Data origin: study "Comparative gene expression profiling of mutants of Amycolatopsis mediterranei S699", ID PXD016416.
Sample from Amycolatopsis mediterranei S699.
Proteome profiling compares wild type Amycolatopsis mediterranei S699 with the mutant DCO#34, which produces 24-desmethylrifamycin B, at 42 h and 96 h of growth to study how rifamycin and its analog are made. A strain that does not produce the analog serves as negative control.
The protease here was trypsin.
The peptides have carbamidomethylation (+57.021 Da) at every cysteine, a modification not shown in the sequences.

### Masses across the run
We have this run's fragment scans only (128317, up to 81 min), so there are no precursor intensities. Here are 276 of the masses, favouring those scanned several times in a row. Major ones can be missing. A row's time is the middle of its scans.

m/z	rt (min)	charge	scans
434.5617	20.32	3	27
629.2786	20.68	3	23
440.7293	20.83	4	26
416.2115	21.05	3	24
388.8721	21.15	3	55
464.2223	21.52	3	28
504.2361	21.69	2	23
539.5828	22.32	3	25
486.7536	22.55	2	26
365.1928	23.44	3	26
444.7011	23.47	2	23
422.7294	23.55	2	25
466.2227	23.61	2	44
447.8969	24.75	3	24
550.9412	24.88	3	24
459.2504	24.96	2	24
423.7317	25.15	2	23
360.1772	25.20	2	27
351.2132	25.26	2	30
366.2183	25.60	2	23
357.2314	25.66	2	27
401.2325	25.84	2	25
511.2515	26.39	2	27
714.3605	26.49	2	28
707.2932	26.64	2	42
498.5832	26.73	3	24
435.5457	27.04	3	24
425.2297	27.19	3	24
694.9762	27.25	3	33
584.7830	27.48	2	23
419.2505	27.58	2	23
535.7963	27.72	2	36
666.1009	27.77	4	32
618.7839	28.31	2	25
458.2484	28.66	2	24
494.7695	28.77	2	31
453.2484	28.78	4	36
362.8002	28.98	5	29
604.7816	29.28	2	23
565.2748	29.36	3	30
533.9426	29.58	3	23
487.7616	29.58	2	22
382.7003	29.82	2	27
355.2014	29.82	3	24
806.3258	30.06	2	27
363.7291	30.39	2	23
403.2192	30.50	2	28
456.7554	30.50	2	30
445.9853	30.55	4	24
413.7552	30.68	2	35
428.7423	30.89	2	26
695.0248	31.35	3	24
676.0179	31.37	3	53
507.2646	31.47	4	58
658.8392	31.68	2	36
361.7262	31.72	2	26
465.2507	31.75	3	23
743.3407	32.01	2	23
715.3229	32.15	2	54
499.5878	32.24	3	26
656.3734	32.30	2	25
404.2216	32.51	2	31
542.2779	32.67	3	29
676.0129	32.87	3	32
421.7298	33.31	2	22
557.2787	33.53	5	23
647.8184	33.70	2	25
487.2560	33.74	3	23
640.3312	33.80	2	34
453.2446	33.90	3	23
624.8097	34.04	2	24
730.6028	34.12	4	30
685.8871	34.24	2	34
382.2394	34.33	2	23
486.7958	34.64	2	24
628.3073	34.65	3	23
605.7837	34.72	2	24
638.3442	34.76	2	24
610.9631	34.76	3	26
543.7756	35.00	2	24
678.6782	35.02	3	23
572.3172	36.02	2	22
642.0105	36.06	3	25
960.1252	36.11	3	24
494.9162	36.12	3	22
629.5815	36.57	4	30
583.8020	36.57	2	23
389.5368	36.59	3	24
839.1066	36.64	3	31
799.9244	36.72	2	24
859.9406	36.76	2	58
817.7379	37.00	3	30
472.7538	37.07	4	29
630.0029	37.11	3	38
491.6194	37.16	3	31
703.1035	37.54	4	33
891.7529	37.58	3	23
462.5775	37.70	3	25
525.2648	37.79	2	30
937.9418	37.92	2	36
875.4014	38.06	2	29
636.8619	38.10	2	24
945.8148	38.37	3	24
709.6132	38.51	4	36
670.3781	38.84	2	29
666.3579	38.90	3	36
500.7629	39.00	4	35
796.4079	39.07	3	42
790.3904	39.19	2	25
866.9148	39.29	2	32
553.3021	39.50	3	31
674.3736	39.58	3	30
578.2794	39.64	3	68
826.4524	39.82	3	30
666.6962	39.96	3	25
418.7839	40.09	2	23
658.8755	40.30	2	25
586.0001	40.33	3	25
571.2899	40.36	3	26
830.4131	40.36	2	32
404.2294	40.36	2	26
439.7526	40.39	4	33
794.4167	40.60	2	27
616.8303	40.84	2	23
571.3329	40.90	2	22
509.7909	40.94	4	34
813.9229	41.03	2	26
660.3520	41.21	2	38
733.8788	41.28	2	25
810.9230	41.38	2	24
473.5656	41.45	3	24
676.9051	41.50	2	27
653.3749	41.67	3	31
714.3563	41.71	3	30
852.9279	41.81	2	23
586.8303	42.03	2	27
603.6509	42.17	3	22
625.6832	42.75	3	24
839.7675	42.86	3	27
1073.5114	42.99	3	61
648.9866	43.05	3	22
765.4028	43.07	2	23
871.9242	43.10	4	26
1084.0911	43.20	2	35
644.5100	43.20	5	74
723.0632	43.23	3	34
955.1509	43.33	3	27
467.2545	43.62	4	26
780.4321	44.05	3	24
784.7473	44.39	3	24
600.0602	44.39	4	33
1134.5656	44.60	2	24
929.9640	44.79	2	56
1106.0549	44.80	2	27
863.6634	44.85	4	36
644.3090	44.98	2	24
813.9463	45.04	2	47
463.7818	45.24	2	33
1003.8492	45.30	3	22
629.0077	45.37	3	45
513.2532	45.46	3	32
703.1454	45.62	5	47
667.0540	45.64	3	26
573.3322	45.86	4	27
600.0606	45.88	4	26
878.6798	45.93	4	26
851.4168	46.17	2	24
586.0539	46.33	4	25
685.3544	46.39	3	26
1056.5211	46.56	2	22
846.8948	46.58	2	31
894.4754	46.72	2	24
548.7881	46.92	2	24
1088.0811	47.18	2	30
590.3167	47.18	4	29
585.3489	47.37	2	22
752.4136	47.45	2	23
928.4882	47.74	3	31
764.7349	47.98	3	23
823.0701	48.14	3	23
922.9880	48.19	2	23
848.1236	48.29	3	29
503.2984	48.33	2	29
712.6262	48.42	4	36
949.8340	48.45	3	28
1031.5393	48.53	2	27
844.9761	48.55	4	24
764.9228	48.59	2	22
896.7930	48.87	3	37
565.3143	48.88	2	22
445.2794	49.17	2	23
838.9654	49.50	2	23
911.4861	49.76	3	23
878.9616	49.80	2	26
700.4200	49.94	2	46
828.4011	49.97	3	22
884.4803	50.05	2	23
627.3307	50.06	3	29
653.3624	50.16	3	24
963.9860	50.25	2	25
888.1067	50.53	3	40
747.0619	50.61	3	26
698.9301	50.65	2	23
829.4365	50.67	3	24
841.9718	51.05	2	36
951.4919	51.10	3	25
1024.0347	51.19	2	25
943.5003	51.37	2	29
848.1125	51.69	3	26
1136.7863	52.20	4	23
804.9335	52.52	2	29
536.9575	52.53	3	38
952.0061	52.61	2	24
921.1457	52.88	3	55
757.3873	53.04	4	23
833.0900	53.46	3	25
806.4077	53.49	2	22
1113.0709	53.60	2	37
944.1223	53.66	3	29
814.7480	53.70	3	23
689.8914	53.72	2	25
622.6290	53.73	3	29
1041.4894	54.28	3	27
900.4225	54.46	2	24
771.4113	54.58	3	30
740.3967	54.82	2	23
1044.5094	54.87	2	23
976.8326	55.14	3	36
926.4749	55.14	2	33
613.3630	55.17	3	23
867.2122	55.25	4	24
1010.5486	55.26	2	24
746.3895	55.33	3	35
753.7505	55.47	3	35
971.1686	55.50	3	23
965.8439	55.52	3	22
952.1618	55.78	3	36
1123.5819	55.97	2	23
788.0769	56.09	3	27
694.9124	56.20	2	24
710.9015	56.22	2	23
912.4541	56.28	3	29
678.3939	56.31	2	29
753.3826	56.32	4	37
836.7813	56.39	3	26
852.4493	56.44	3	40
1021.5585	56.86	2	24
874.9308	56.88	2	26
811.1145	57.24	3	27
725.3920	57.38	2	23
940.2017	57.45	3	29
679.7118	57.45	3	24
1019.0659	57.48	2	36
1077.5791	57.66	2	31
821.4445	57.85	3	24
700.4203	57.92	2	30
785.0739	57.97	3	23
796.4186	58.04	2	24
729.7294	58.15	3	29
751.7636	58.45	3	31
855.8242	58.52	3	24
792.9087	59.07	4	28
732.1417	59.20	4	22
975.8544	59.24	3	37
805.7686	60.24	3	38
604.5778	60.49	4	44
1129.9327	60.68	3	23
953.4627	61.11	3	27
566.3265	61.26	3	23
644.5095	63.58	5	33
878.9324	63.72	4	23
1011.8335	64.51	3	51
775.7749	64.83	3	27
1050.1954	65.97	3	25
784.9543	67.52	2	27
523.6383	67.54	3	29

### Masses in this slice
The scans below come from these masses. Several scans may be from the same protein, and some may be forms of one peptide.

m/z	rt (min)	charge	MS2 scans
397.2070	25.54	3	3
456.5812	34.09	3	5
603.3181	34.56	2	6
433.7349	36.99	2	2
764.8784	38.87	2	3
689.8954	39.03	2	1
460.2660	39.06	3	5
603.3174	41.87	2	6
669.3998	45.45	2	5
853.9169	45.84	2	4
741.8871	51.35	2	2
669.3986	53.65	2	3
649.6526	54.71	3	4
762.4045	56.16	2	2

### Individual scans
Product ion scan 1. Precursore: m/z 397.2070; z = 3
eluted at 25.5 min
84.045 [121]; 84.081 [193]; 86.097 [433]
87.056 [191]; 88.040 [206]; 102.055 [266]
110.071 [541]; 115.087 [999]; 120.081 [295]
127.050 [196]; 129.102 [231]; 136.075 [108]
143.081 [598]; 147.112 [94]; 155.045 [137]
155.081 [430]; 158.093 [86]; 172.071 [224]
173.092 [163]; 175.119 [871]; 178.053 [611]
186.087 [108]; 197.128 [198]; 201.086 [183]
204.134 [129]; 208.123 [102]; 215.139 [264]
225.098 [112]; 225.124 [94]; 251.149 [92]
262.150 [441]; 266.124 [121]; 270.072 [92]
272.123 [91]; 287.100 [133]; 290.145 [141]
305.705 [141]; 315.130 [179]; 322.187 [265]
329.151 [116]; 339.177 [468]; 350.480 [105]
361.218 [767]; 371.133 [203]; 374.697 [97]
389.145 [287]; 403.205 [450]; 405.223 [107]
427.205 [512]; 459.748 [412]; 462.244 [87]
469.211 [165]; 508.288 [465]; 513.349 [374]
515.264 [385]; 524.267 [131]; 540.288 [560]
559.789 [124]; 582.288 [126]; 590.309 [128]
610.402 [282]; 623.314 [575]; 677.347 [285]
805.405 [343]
Ions assigned:
- 84.045: immonium E-H2O
- 86.097: immonium L/I
- 88.040: immonium D
- 102.055: immonium E
- 110.071: immonium H
- 115.087: a2
- 143.081: b2
- 158.093: y1-NH3
- 173.092: AE-CO internal
- 175.119: y1
- 201.086: AE internal
- 251.149: HL internal
- 266.124: GAH internal
- 272.123: b3
- 290.145: y2
- 322.187: AHL internal
- 339.177: y5++
- 374.697: y6++
- 403.205: y7++
- 427.205: y3
- 459.748: y8++
- 515.264: y9-H2O++
- 524.267: y9++
- 540.288: y4
- 559.789: y10++
- 677.347: y5
- 805.405: y7
Candidate: AAELGAHLHDR
Probability correct: 0.99

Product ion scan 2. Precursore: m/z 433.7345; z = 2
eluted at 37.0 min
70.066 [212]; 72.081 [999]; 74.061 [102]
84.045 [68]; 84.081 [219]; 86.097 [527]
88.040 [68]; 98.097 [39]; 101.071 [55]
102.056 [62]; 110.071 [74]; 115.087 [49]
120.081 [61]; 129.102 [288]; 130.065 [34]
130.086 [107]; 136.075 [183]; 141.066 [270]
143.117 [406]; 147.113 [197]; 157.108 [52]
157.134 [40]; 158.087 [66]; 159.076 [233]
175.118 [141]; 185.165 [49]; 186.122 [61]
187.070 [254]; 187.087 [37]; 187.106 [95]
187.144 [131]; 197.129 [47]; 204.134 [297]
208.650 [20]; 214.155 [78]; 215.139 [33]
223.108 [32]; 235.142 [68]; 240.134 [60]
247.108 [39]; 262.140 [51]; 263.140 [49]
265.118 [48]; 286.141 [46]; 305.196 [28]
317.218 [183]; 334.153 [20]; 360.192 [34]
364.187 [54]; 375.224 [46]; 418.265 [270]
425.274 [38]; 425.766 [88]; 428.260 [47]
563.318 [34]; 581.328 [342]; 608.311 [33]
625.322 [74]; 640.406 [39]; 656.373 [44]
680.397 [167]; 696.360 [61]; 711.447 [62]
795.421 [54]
Ions assigned:
- 72.081: immonium V
- 74.061: immonium T
- 84.081: immonium K-NH3
- 86.097: immonium L/I
- 88.040: immonium D
- 129.102: y1-H2O
- 130.086: y1-NH3
- 136.075: immonium Y
- 147.113: y1
- 159.076: a2
- 186.122: y2-H2O
- 187.070: b2
- 187.106: y2-NH3
- 187.144: TL-CO internal
- 197.129: TL-H2O internal
- 204.134: y2
- 215.139: TL internal
- 235.142: VY-CO internal
- 247.108: YT-H2O internal
- 263.140: VY internal
- 265.118: YT internal
- 286.141: b3
- 317.218: y3
- 364.187: VYT internal
- 418.265: y4
- 563.318: y5-H2O
- 581.328: y5
- 680.397: y6
- 795.421: y7
Candidate: ADVYTLGK
Probability correct: 0.99

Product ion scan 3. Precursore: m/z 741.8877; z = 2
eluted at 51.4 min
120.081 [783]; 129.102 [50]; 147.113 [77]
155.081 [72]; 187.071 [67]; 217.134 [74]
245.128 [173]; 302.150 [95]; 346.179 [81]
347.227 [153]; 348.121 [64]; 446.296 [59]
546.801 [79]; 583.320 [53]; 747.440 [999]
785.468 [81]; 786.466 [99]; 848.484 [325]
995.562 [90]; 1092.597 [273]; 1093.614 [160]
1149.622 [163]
Ions assigned:
- 120.081: immonium F
- 129.102: y1-H2O
- 147.113: y1
- 155.081: GP internal
- 187.071: b2
- 217.134: PF-CO internal
- 245.128: PF internal
- 302.150: FGP internal
- 347.227: y3
- 446.296: y4
- 546.801: y10++
- 747.440: y7
- 848.484: y8
- 995.562: y9
- 1092.597: y10
- 1149.622: y11
Candidate: ADFGPFTPGFVTVK
Probability correct: 0.99

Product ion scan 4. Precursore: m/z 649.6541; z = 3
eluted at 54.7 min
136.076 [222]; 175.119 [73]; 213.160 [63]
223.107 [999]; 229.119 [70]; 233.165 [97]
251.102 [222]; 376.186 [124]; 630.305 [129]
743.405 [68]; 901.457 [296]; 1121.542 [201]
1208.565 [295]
Ions assigned:
- 136.076: immonium Y
- 175.119: y1
- 223.107: a2
- 229.119: LD internal
- 251.102: b2
- 376.186: LDF internal
- 630.305: y5
- 743.405: y6
- 901.457: y8
- 1121.542: y10
- 1208.565: y11
Candidate: SYLDFLSGYSALNFGHR
Probability correct: 0.90

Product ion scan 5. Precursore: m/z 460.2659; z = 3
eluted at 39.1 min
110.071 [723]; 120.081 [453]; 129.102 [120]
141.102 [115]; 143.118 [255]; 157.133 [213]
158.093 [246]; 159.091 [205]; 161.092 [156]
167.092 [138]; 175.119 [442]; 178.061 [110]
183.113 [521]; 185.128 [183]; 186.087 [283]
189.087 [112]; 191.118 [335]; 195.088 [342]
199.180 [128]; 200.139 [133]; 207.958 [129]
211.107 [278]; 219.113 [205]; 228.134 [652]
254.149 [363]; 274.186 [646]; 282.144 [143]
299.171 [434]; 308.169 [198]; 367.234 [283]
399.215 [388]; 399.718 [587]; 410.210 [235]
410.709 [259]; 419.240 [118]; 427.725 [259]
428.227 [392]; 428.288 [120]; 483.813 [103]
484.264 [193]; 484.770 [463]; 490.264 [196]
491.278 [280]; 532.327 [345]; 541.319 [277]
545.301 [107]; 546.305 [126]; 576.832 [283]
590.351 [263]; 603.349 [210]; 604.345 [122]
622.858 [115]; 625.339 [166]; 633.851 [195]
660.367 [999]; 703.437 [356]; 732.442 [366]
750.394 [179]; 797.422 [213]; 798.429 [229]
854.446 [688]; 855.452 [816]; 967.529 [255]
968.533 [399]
Ions assigned:
- 110.071: immonium H
- 158.093: y1-NH3
- 175.119: y1
- 200.139: a2
- 211.107: b2-NH3
- 228.134: b2
- 274.186: y2
- 282.144: b3-NH3
- 299.171: b3
- 308.169: IGH internal
- 399.215: y7++
- 427.725: y8++
- 484.264: y9++
- 490.264: y4
- 603.349: y5
- 660.367: y6
- 797.422: y7
- 854.446: y8
- 967.529: y9
Candidate: LNALIGHGLSEVR
Probability correct: 0.99

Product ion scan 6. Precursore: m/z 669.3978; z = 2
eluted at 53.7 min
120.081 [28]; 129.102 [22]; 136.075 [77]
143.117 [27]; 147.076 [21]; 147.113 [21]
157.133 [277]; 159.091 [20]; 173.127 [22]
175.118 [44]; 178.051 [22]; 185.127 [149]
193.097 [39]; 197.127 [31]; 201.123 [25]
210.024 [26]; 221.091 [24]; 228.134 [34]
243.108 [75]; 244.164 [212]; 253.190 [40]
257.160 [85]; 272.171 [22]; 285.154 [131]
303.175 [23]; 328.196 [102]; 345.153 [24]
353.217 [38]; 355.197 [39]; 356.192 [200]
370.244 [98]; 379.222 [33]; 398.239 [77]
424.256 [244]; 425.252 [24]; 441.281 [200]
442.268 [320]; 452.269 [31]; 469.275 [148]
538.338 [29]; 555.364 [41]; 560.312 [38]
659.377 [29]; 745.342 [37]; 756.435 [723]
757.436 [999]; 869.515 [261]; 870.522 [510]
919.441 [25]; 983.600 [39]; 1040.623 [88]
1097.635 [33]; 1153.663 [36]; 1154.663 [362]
Ions assigned:
- 157.133: a2
- 175.118: y1
- 185.127: b2
- 228.134: LGG internal
- 285.154: LGGG internal
- 303.175: y3
- 328.196: a5
- 355.197: PVSA internal
- 356.192: b5
- 441.281: a6
- 469.275: b6
- 560.312: y6
- 659.377: y7
- 756.435: y8
- 869.515: y9
- 1153.663: y13
Candidate: ALGGGILPVSAVAGR
Probability correct: 0.99

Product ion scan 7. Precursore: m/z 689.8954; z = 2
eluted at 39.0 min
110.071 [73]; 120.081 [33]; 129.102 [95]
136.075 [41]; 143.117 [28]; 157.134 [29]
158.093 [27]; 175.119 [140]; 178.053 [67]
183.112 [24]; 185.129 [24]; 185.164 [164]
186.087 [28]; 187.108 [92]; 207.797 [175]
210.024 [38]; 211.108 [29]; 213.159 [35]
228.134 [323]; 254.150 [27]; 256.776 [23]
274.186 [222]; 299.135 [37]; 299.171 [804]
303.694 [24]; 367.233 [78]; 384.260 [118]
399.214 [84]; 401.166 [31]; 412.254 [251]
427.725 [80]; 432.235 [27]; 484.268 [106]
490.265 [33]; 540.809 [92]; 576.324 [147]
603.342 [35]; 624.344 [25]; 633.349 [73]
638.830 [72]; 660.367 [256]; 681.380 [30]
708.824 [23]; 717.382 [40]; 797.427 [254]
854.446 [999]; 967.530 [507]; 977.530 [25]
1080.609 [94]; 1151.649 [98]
Same neutral mass as scan 5, at another charge and at about the same time. The peaks in common include scan 5's y5, y6, y7, y7++, y8, y8++, y9 and y9++.
Ions assigned:
- 110.071: immonium H
- 157.134: AL-CO internal
- 158.093: y1-NH3
- 175.119: y1
- 185.129: AL internal
- 186.087: NA internal
- 211.108: b2-NH3
- 228.134: b2
- 274.186: y2
- 299.171: b3
- 384.260: a4
- 399.214: y7++
- 412.254: b4
- 427.725: y8++
- 484.268: y9++
- 490.265: y4
- 540.809: y10++
- 576.324: y11++
- 603.342: y5
- 624.344: y12-H2O++
- 633.349: y12++
- 660.367: y6
- 681.380: p-NH3++
- 797.427: y7
- 854.446: y8
- 967.530: y9
- 1080.609: y10
- 1151.649: y11
Candidate: LNALIGHGLSEVR
Probability correct: 0.99

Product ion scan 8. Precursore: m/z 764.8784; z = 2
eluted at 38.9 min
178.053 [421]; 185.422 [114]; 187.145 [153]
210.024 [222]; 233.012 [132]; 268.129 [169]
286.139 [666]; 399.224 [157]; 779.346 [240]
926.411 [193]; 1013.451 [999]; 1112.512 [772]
Ions assigned:
- 286.139: b3-H2O
- 399.224: b4-H2O
- 779.346: y7
- 926.411: y8
- 1013.451: y9
- 1112.512: y10
Candidate: TTTIVSFSTDETAR
Probability correct: 0.90

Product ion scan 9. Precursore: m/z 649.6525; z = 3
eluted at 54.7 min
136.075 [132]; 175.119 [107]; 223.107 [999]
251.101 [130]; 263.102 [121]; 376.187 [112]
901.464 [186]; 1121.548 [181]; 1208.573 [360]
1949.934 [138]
Same precursor as scan 4 and at about the same time. Shared peaks include that scan's b2, y1, y8, y10 and y11.
Ions assigned:
- 136.075: immonium Y
- 175.119: y1
- 223.107: a2
- 251.101: b2
- 263.102: DF internal
- 376.187: LDF internal
- 901.464: y8
- 1121.548: y10
- 1208.573: y11
Candidate: SYLDFLSGYSALNFGHR
Probability correct: 0.90

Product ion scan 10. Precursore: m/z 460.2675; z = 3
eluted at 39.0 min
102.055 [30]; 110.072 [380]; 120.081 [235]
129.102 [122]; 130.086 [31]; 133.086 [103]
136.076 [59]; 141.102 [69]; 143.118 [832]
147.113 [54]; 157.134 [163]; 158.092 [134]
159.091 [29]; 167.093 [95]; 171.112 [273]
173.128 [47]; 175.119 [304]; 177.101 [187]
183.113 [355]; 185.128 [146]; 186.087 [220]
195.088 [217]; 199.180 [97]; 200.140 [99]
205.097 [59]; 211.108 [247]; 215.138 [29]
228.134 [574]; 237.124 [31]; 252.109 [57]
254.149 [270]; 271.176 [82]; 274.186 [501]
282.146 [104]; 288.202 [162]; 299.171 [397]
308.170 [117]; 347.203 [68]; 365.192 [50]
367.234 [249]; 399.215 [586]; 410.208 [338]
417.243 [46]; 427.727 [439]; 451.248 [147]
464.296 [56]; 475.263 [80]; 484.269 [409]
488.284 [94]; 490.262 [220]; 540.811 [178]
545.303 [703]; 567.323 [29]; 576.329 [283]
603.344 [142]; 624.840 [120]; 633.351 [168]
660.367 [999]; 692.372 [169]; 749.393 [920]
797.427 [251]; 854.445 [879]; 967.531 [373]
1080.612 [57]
Same neutral mass as scan 7, in a different charge state and at about the same time. The peaks in common include that scan's y8, y8++, y9, y9++, y10, y10++, y11++ and y12++.
Ions assigned:
- 102.055: immonium E
- 110.072: immonium H
- 143.118: IG-CO internal
- 157.134: AL-CO internal
- 158.092: y1-NH3
- 167.093: GH-CO internal
- 171.112: IG internal
- 175.119: y1
- 185.128: AL internal
- 186.087: NA internal
- 195.088: GH internal
- 200.140: a2
- 211.108: b2-NH3
- 228.134: b2
- 237.124: y4-NH3++
- 252.109: GHG internal
- 271.176: a3
- 274.186: y2
- 282.146: b3-NH3
- 299.171: b3
- 308.170: IGH internal
- 365.192: IGHG internal
- 399.215: y7++
- 427.727: y8++
- 475.263: y9-H2O++
- 484.269: y9++
- 490.262: y4
- 540.811: y10++
- 567.323: y11-H2O++
- 576.329: y11++
- 603.344: y5
- 624.840: y12-NH3++
- 633.351: y12++
- 660.367: y6
- 797.427: y7
- 854.445: y8
- 967.531: y9
- 1080.612: y10
Candidate: LNALIGHGLSEVR
Probability correct: 0.90

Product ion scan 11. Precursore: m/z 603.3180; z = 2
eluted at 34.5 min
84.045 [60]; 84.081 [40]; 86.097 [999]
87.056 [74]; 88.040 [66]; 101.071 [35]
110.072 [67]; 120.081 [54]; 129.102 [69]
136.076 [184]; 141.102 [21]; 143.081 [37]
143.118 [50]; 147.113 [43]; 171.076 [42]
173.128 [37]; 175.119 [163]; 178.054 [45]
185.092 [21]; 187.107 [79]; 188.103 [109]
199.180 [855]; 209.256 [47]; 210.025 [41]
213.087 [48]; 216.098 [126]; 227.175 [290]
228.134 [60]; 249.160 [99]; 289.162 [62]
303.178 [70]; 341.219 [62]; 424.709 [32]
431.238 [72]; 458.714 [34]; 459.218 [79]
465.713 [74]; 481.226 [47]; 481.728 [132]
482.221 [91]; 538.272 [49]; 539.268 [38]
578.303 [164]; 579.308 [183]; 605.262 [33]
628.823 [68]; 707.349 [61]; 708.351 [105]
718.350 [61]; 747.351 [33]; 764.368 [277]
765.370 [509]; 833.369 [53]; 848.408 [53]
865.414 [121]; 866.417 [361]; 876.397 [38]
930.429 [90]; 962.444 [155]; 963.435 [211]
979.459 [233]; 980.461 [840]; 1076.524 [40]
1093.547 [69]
Ions assigned:
- 84.045: immonium E-H2O
- 86.097: immonium L/I
- 87.056: immonium N
- 101.071: immonium Q
- 120.081: immonium F
- 175.119: y1
- 188.103: NT-CO internal
- 199.180: a2
- 216.098: NT internal
- 227.175: b2
- 228.134: LN internal
- 303.178: y2
- 341.219: b3
- 431.238: y3
- 481.226: y8-H2O++
- 481.728: y8-NH3++
- 578.303: y4
- 707.349: y5
- 747.351: y6-NH3
- 764.368: y6
- 865.414: y7
- 962.444: y8-NH3
- 979.459: y8
Candidate: LLNTGEFQQR
Probability correct: 0.99

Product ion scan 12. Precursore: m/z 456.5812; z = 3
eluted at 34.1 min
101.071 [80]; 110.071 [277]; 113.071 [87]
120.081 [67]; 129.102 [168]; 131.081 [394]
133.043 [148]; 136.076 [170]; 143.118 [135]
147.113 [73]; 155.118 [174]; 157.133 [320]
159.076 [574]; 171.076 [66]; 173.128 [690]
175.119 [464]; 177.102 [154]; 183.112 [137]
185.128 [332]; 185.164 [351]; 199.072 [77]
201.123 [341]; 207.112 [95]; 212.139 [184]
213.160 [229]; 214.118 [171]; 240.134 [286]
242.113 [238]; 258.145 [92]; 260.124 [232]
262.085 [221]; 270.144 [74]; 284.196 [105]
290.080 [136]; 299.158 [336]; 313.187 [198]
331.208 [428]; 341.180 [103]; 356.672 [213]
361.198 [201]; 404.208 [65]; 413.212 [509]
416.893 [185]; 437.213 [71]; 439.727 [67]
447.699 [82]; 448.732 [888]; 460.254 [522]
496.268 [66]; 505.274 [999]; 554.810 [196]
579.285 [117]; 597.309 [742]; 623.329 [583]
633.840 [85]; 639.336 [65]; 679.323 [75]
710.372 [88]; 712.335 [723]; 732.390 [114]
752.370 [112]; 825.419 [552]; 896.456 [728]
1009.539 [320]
Ions assigned:
- 110.071: immonium H
- 131.081: a2
- 157.133: LA-CO internal
- 159.076: b2
- 173.128: TV-CO internal
- 175.119: y1
- 183.112: TV-H2O internal
- 185.128: LA internal
- 185.164: VL-CO internal
- 201.123: TV internal
- 213.160: VL internal
- 240.134: GTV-H2O internal
- 242.113: b3-H2O
- 258.145: GTV internal
- 260.124: b3
- 284.196: VLA internal
- 299.158: y5++
- 331.208: y3
- 341.180: b4-H2O
- 356.672: y6++
- 404.208: y7-H2O++
- 413.212: y7++
- 437.213: ALDH internal
- 439.727: y8-H2O++
- 448.732: y8++
- 460.254: y4
- 496.268: y9-H2O++
- 505.274: y9++
- 554.810: y10++
- 597.309: y5
- 633.840: y12++
- 712.335: y6
- 825.419: y7
- 896.456: y8
- 1009.539: y9
Candidate: TGTVLALDHEGVR
Probability correct: 0.99

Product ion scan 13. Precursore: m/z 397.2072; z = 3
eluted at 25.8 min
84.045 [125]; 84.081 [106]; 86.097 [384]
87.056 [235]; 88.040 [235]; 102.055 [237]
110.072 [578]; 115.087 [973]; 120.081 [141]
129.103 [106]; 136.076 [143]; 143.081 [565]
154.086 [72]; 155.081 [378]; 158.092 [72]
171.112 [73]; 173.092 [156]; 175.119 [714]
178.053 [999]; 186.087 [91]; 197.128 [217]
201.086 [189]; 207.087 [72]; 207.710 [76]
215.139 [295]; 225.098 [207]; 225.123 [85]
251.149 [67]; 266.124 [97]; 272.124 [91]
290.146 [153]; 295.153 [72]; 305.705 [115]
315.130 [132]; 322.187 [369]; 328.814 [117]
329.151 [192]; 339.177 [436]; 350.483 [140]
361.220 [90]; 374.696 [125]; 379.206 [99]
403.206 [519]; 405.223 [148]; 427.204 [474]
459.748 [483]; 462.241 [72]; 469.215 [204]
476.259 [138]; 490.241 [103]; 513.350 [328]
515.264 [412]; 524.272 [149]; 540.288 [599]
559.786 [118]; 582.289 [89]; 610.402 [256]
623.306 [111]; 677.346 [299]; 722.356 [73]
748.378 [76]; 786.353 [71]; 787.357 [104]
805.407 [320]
The same precursor as scan 1 and at about the same time. The peaks in common include that scan's y5, y5++, y6++, y7, y7++, y8++, y9++ and y10++.
Ions assigned:
- 84.045: immonium E-H2O
- 86.097: immonium L/I
- 88.040: immonium D
- 102.055: immonium E
- 110.072: immonium H
- 115.087: a2
- 143.081: b2
- 158.092: y1-NH3
- 171.112: LG internal
- 173.092: AE-CO internal
- 175.119: y1
- 201.086: AE internal
- 251.149: HL internal
- 266.124: GAH internal
- 272.124: b3
- 290.146: y2
- 322.187: AHL internal
- 339.177: y5++
- 374.696: y6++
- 379.206: LGAH internal
- 403.206: y7++
- 427.204: y3
- 459.748: y8++
- 515.264: y9-H2O++
- 524.272: y9++
- 540.288: y4
- 559.786: y10++
- 677.346: y5
- 748.378: y6
- 805.407: y7
Candidate: AAELGAHLHDR
Probability correct: 0.99

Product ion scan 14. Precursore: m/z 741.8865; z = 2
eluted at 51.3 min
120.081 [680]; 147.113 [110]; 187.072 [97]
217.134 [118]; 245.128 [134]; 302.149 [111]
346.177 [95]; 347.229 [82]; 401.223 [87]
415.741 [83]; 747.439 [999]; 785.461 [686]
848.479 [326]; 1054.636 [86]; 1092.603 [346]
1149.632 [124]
The same precursor as scan 3 and at about the same time. Shared peaks include that scan's b2, y1, y3, y7, y8, y10 and y11.
Ions assigned:
- 120.081: immonium F
- 147.113: y1
- 187.072: b2
- 217.134: PF-CO internal
- 245.128: PF internal
- 302.149: FGP internal
- 346.177: PFT internal
- 347.229: y3
- 415.741: y8-H2O++
- 747.439: y7
- 848.479: y8
- 1092.603: y10
- 1149.632: y11
Candidate: ADFGPFTPGFVTVK
Probability correct: 0.99

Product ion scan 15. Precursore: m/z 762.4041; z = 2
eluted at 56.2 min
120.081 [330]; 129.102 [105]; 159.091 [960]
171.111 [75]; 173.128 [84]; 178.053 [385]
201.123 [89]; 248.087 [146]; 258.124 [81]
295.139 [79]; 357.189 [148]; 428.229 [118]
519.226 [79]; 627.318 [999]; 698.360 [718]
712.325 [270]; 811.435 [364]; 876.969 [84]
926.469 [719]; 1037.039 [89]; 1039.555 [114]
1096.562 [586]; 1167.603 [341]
Ions assigned:
- 159.091: immonium W
- 171.111: b2
- 258.124: WA internal
- 357.189: b3
- 428.229: b4
- 627.318: y7
- 698.360: y8
- 811.435: y9
- 926.469: y10
- 1039.555: y11
- 1096.562: y12
- 1167.603: y13
Candidate: GLWAGIDIAPGGPSGR
Probability correct: 0.99

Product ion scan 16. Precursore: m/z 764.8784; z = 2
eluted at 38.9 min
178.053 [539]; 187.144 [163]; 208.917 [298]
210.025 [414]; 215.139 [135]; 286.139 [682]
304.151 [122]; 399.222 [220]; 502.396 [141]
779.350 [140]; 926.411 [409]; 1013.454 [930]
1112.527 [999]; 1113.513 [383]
The same precursor as scan 8 and at about the same time. Recurring here: scan 8's y7, y8, y9 and y10.
Ions assigned:
- 187.144: TI-CO internal
- 215.139: TI internal
- 286.139: b3-H2O
- 304.151: b3
- 399.222: b4-H2O
- 779.350: y7
- 926.411: y8
- 1013.454: y9
- 1112.527: y10
Candidate: TTTIVSFSTDETAR
Probability correct: 0.90

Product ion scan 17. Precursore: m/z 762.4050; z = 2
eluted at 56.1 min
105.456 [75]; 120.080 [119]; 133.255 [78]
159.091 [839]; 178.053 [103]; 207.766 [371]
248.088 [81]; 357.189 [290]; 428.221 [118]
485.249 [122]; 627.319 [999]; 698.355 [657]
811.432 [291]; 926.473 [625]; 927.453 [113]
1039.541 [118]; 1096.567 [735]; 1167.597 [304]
The same precursor as scan 15 and at about the same time. Recurring here: scan 15's b4, y7, y8, y9, y10, y11, y12 and y13.
Ions assigned:
- 159.091: immonium W
- 357.189: b3
- 428.221: b4
- 485.249: b5
- 627.319: y7
- 698.355: y8
- 811.432: y9
- 926.473: y10
- 1039.541: y11
- 1096.567: y12
- 1167.597: y13
Candidate: GLWAGIDIAPGGPSGR
Probability correct: 0.90

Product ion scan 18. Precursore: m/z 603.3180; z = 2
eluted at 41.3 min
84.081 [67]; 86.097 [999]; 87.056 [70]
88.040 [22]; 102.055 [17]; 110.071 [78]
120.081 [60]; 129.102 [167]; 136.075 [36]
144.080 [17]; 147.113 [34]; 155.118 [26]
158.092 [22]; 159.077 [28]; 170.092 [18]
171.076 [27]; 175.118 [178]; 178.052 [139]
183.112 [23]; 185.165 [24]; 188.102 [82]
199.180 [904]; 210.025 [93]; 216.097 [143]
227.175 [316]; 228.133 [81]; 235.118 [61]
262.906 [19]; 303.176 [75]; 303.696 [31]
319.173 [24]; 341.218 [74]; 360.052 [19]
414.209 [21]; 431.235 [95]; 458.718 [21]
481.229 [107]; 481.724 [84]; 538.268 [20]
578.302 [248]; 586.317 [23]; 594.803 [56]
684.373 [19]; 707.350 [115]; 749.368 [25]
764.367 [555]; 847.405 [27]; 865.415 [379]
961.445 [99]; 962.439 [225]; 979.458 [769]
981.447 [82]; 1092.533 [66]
Same precursor as scan 11, but 7 min later. Recurring here: that scan's y1, y2, y3, y4, y5, y6, y7 and y8.
Ions assigned:
- 86.097: immonium L/I
- 87.056: immonium N
- 102.055: immonium E
- 120.081: immonium F
- 158.092: y1-NH3
- 159.077: TG internal
- 175.118: y1
- 188.102: NT-CO internal
- 199.180: a2
- 216.097: NT internal
- 227.175: b2
- 228.133: LN internal
- 303.176: y2
- 341.218: b3
- 414.209: y3-NH3
- 431.235: y3
- 481.229: y8-H2O++
- 578.302: y4
- 594.803: p-NH3++
- 707.350: y5
- 764.367: y6
- 847.405: y7-H2O
- 865.415: y7
- 961.445: y8-H2O
- 962.439: y8-NH3
- 979.458: y8
- 1092.533: y9
Candidate: LLNTGEFQQR
Probability correct: 0.99

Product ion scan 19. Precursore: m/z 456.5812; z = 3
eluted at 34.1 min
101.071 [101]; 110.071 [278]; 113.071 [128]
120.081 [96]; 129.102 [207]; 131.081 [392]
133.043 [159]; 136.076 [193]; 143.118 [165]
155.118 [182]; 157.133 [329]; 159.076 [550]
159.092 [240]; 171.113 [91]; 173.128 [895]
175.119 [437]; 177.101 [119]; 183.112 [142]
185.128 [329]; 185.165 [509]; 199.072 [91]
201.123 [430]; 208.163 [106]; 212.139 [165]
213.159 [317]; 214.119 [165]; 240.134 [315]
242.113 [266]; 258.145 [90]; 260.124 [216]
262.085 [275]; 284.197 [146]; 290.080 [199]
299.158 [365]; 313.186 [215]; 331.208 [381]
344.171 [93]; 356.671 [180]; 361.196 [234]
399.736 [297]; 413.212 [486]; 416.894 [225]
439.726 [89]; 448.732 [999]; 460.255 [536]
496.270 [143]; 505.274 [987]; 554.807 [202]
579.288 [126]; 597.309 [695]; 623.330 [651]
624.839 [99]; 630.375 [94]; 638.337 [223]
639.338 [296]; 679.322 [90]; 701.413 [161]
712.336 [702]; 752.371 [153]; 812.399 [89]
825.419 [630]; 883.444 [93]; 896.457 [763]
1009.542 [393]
The same precursor as scan 12 and at about the same time. Shared peaks include that scan's y6++, y7, y7++, y8, y8++, y9, y9++ and y10++.
Ions assigned:
- 110.071: immonium H
- 131.081: a2
- 157.133: LA-CO internal
- 159.076: b2
- 173.128: TV-CO internal
- 175.119: y1
- 183.112: TV-H2O internal
- 185.128: LA internal
- 185.165: VL-CO internal
- 201.123: TV internal
- 213.159: VL internal
- 240.134: GTV-H2O internal
- 242.113: b3-H2O
- 258.145: GTV internal
- 260.124: b3
- 284.197: VLA internal
- 299.158: y5++
- 331.208: y3
- 356.671: y6++
- 413.212: y7++
- 439.726: y8-H2O++
- 448.732: y8++
- 460.255: y4
- 496.270: y9-H2O++
- 505.274: y9++
- 554.807: y10++
- 597.309: y5
- 624.839: y12-H2O++
- 712.336: y6
- 825.419: y7
- 896.457: y8
- 1009.542: y9
Candidate: TGTVLALDHEGVR
Probability correct: 0.99

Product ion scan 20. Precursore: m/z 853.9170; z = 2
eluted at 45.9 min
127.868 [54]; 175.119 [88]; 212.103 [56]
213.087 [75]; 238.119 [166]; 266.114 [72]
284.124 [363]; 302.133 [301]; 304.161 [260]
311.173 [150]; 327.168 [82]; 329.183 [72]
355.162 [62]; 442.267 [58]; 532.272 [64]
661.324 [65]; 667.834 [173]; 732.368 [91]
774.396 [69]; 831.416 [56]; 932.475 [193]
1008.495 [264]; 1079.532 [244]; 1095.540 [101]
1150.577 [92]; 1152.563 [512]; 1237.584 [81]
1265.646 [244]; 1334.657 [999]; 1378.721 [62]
Ions assigned:
- 175.119: y1
- 213.087: b2-H2O
- 284.124: b3-H2O
- 302.133: b3
- 304.161: y2
- 327.168: AAPS internal
- 355.162: b4-H2O
- 532.272: y4
- 661.324: y5
- 667.834: y12++
- 774.396: y6
- 1008.495: y8
- 1079.532: y9
- 1150.577: y10
- 1237.584: y11
- 1334.657: y12
Candidate: ETAAPSAASFIELDER
Probability correct: 0.99
Further peaks fit a co-eluting peptide: AASVILGYTVANDVSAR (2+), giving b4 329.183, b5 442.267, y9 932.475, y10 1095.540, y11 1152.563, y12 1265.646, y13 1378.721

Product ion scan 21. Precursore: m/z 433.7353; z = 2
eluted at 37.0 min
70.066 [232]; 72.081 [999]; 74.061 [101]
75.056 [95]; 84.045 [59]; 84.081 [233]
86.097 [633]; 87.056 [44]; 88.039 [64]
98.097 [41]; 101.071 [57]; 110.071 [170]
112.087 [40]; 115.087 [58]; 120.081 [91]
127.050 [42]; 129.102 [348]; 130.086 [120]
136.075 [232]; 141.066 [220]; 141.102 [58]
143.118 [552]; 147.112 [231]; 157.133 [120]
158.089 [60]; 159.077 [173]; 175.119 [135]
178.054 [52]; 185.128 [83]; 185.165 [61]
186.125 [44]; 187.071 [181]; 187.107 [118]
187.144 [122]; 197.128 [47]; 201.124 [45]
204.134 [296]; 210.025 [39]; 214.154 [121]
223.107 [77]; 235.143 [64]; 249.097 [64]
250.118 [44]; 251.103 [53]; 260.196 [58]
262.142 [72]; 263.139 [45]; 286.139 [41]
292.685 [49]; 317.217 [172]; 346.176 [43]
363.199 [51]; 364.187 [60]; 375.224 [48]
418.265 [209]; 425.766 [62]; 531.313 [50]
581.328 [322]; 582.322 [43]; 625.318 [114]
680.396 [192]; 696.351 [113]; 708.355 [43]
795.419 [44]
Same precursor as scan 2 and at about the same time. Recurring here: that scan's b3, y1, y2, y3, y4, y5, y6 and y7.
Ions assigned:
- 72.081: immonium V
- 74.061: immonium T
- 84.081: immonium K-NH3
- 86.097: immonium L/I
- 88.039: immonium D
- 129.102: y1-H2O
- 130.086: y1-NH3
- 136.075: immonium Y
- 147.112: y1
- 159.077: a2
- 186.125: y2-H2O
- 187.071: b2
- 187.107: y2-NH3
- 201.124: y4-NH3++
- 204.134: y2
- 235.143: VY-CO internal
- 263.139: VY internal
- 286.139: b3
- 317.217: y3
- 346.176: VYT-H2O internal
- 364.187: VYT internal
- 418.265: y4
- 581.328: y5
- 680.396: y6
- 795.419: y7
Candidate: ADVYTLGK
Probability correct: 0.99

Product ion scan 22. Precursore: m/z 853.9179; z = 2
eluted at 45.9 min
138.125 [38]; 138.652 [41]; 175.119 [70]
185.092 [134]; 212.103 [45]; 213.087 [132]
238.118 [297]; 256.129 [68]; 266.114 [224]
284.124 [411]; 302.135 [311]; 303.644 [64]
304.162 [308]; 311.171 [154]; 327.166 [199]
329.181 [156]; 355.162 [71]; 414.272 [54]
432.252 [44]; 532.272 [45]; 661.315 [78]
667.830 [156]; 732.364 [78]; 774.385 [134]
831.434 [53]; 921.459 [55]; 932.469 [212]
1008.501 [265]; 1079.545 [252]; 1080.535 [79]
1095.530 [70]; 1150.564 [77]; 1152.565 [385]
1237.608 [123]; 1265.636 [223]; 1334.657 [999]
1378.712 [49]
Same precursor as scan 20 and at about the same time. The peaks in common include scan 20's y4, y5, y8, y9, y10, y11, y12 and y12++.
Ions assigned:
- 175.119: y1
- 185.092: PS internal
- 213.087: b2-H2O
- 238.118: APS-H2O internal
- 256.129: APS internal
- 284.124: b3-H2O
- 302.135: b3
- 304.162: y2
- 327.166: AAPS internal
- 355.162: b4-H2O
- 532.272: y4
- 661.315: y5
- 667.830: y12++
- 921.459: y7
- 1008.501: y8
- 1079.545: y9
- 1150.564: y10
- 1237.608: y11
- 1334.657: y12
Candidate: ETAAPSAASFIELDER
Probability correct: 0.99
Further peaks fit a co-eluting peptide: AASVILGYTVANDVSAR (2+), giving b4 329.181, y7 732.364, y8 831.434, y11 1152.565

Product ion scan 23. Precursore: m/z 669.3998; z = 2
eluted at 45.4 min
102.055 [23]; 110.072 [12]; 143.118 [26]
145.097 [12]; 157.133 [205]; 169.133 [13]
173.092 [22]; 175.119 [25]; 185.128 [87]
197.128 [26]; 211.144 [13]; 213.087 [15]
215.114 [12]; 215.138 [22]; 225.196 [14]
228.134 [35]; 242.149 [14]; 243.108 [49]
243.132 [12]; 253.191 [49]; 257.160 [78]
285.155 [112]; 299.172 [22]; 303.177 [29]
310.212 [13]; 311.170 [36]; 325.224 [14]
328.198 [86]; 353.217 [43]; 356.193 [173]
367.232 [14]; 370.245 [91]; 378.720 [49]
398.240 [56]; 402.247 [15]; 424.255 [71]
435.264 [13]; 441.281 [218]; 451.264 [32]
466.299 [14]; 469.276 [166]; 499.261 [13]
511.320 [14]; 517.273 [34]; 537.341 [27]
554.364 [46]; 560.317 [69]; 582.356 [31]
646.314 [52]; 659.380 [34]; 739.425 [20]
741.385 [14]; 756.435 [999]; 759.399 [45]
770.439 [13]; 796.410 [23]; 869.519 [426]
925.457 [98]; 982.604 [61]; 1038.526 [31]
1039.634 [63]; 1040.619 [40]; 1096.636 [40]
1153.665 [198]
The same precursor as scan 6, but 8 min earlier. Shared peaks include scan 6's b6, y1, y3, y6, y7, y8, y9 and y13.
Ions assigned:
- 157.133: a2
- 169.133: PV-CO internal
- 175.119: y1
- 185.128: b2
- 197.128: PV internal
- 211.144: LP internal
- 215.114: y2-NH3
- 228.134: LGG internal
- 242.149: b3
- 285.155: LGGG internal
- 299.172: b4
- 303.177: y3
- 310.212: LPV internal
- 328.198: a5
- 356.193: b5
- 378.720: y8++
- 402.247: y4
- 435.264: y9++
- 441.281: a6
- 451.264: b6-H2O
- 469.276: b6
- 554.364: a7
- 560.317: y6
- 582.356: b7
- 659.380: y7
- 756.435: y8
- 869.519: y9
- 982.604: y10
- 1039.634: y11
- 1096.636: y12
- 1153.665: y13
Candidate: ALGGGILPVSAVAGR
Probability correct: 0.99

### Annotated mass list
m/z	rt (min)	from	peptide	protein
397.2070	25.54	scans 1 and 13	AAELGAHLHDR	ornithine aminotransferase (A0A9R0U821)
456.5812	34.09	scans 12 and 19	TGTVLALDHEGVR	ornithine aminotransferase (A0A9R0U821)
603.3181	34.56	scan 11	LLNTGEFQQR	ornithine aminotransferase (A0A9R0U821)
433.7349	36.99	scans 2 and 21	ADVYTLGK	ornithine aminotransferase (A0A9R0U821)
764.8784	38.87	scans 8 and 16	TTTIVSFSTDETAR	ornithine aminotransferase (A0A9R0U821)
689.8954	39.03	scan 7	LNALIGHGLSEVR	ornithine aminotransferase (A0A9R0U821)
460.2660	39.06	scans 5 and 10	LNALIGHGLSEVR	ornithine aminotransferase (A0A9R0U821)
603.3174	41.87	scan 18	LLNTGEFQQR	ornithine aminotransferase (A0A9R0U821)
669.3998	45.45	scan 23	ALGGGILPVSAVAGR	ornithine aminotransferase (A0A9R0U821)
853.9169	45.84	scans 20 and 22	ETAAPSAASFIELDER	ornithine aminotransferase (A0A9R0U821)
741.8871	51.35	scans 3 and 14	ADFGPFTPGFVTVK	ornithine aminotransferase (A0A9R0U821)
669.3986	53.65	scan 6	ALGGGILPVSAVAGR	ornithine aminotransferase (A0A9R0U821)
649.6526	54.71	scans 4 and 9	SYLDFLSGYSALNFGHR	ornithine aminotransferase (A0A9R0U821)
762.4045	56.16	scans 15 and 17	GLWAGIDIAPGGPSGR	ornithine aminotransferase (A0A9R0U821)

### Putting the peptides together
- Scans 1, 2, 3, 4, 5, 6, 7, 8, 9, 10, 11, 12, 13, 14, 15, 16, 17, 18, 19, 20, 21, 22 and 23: 11 peptides of ornithine aminotransferase (RAM_13640, A0A9R0U821). These scans cover residues 8-23, 51-67, 155-182, 245-280, 312-345 and 348-363 of its 410 residues.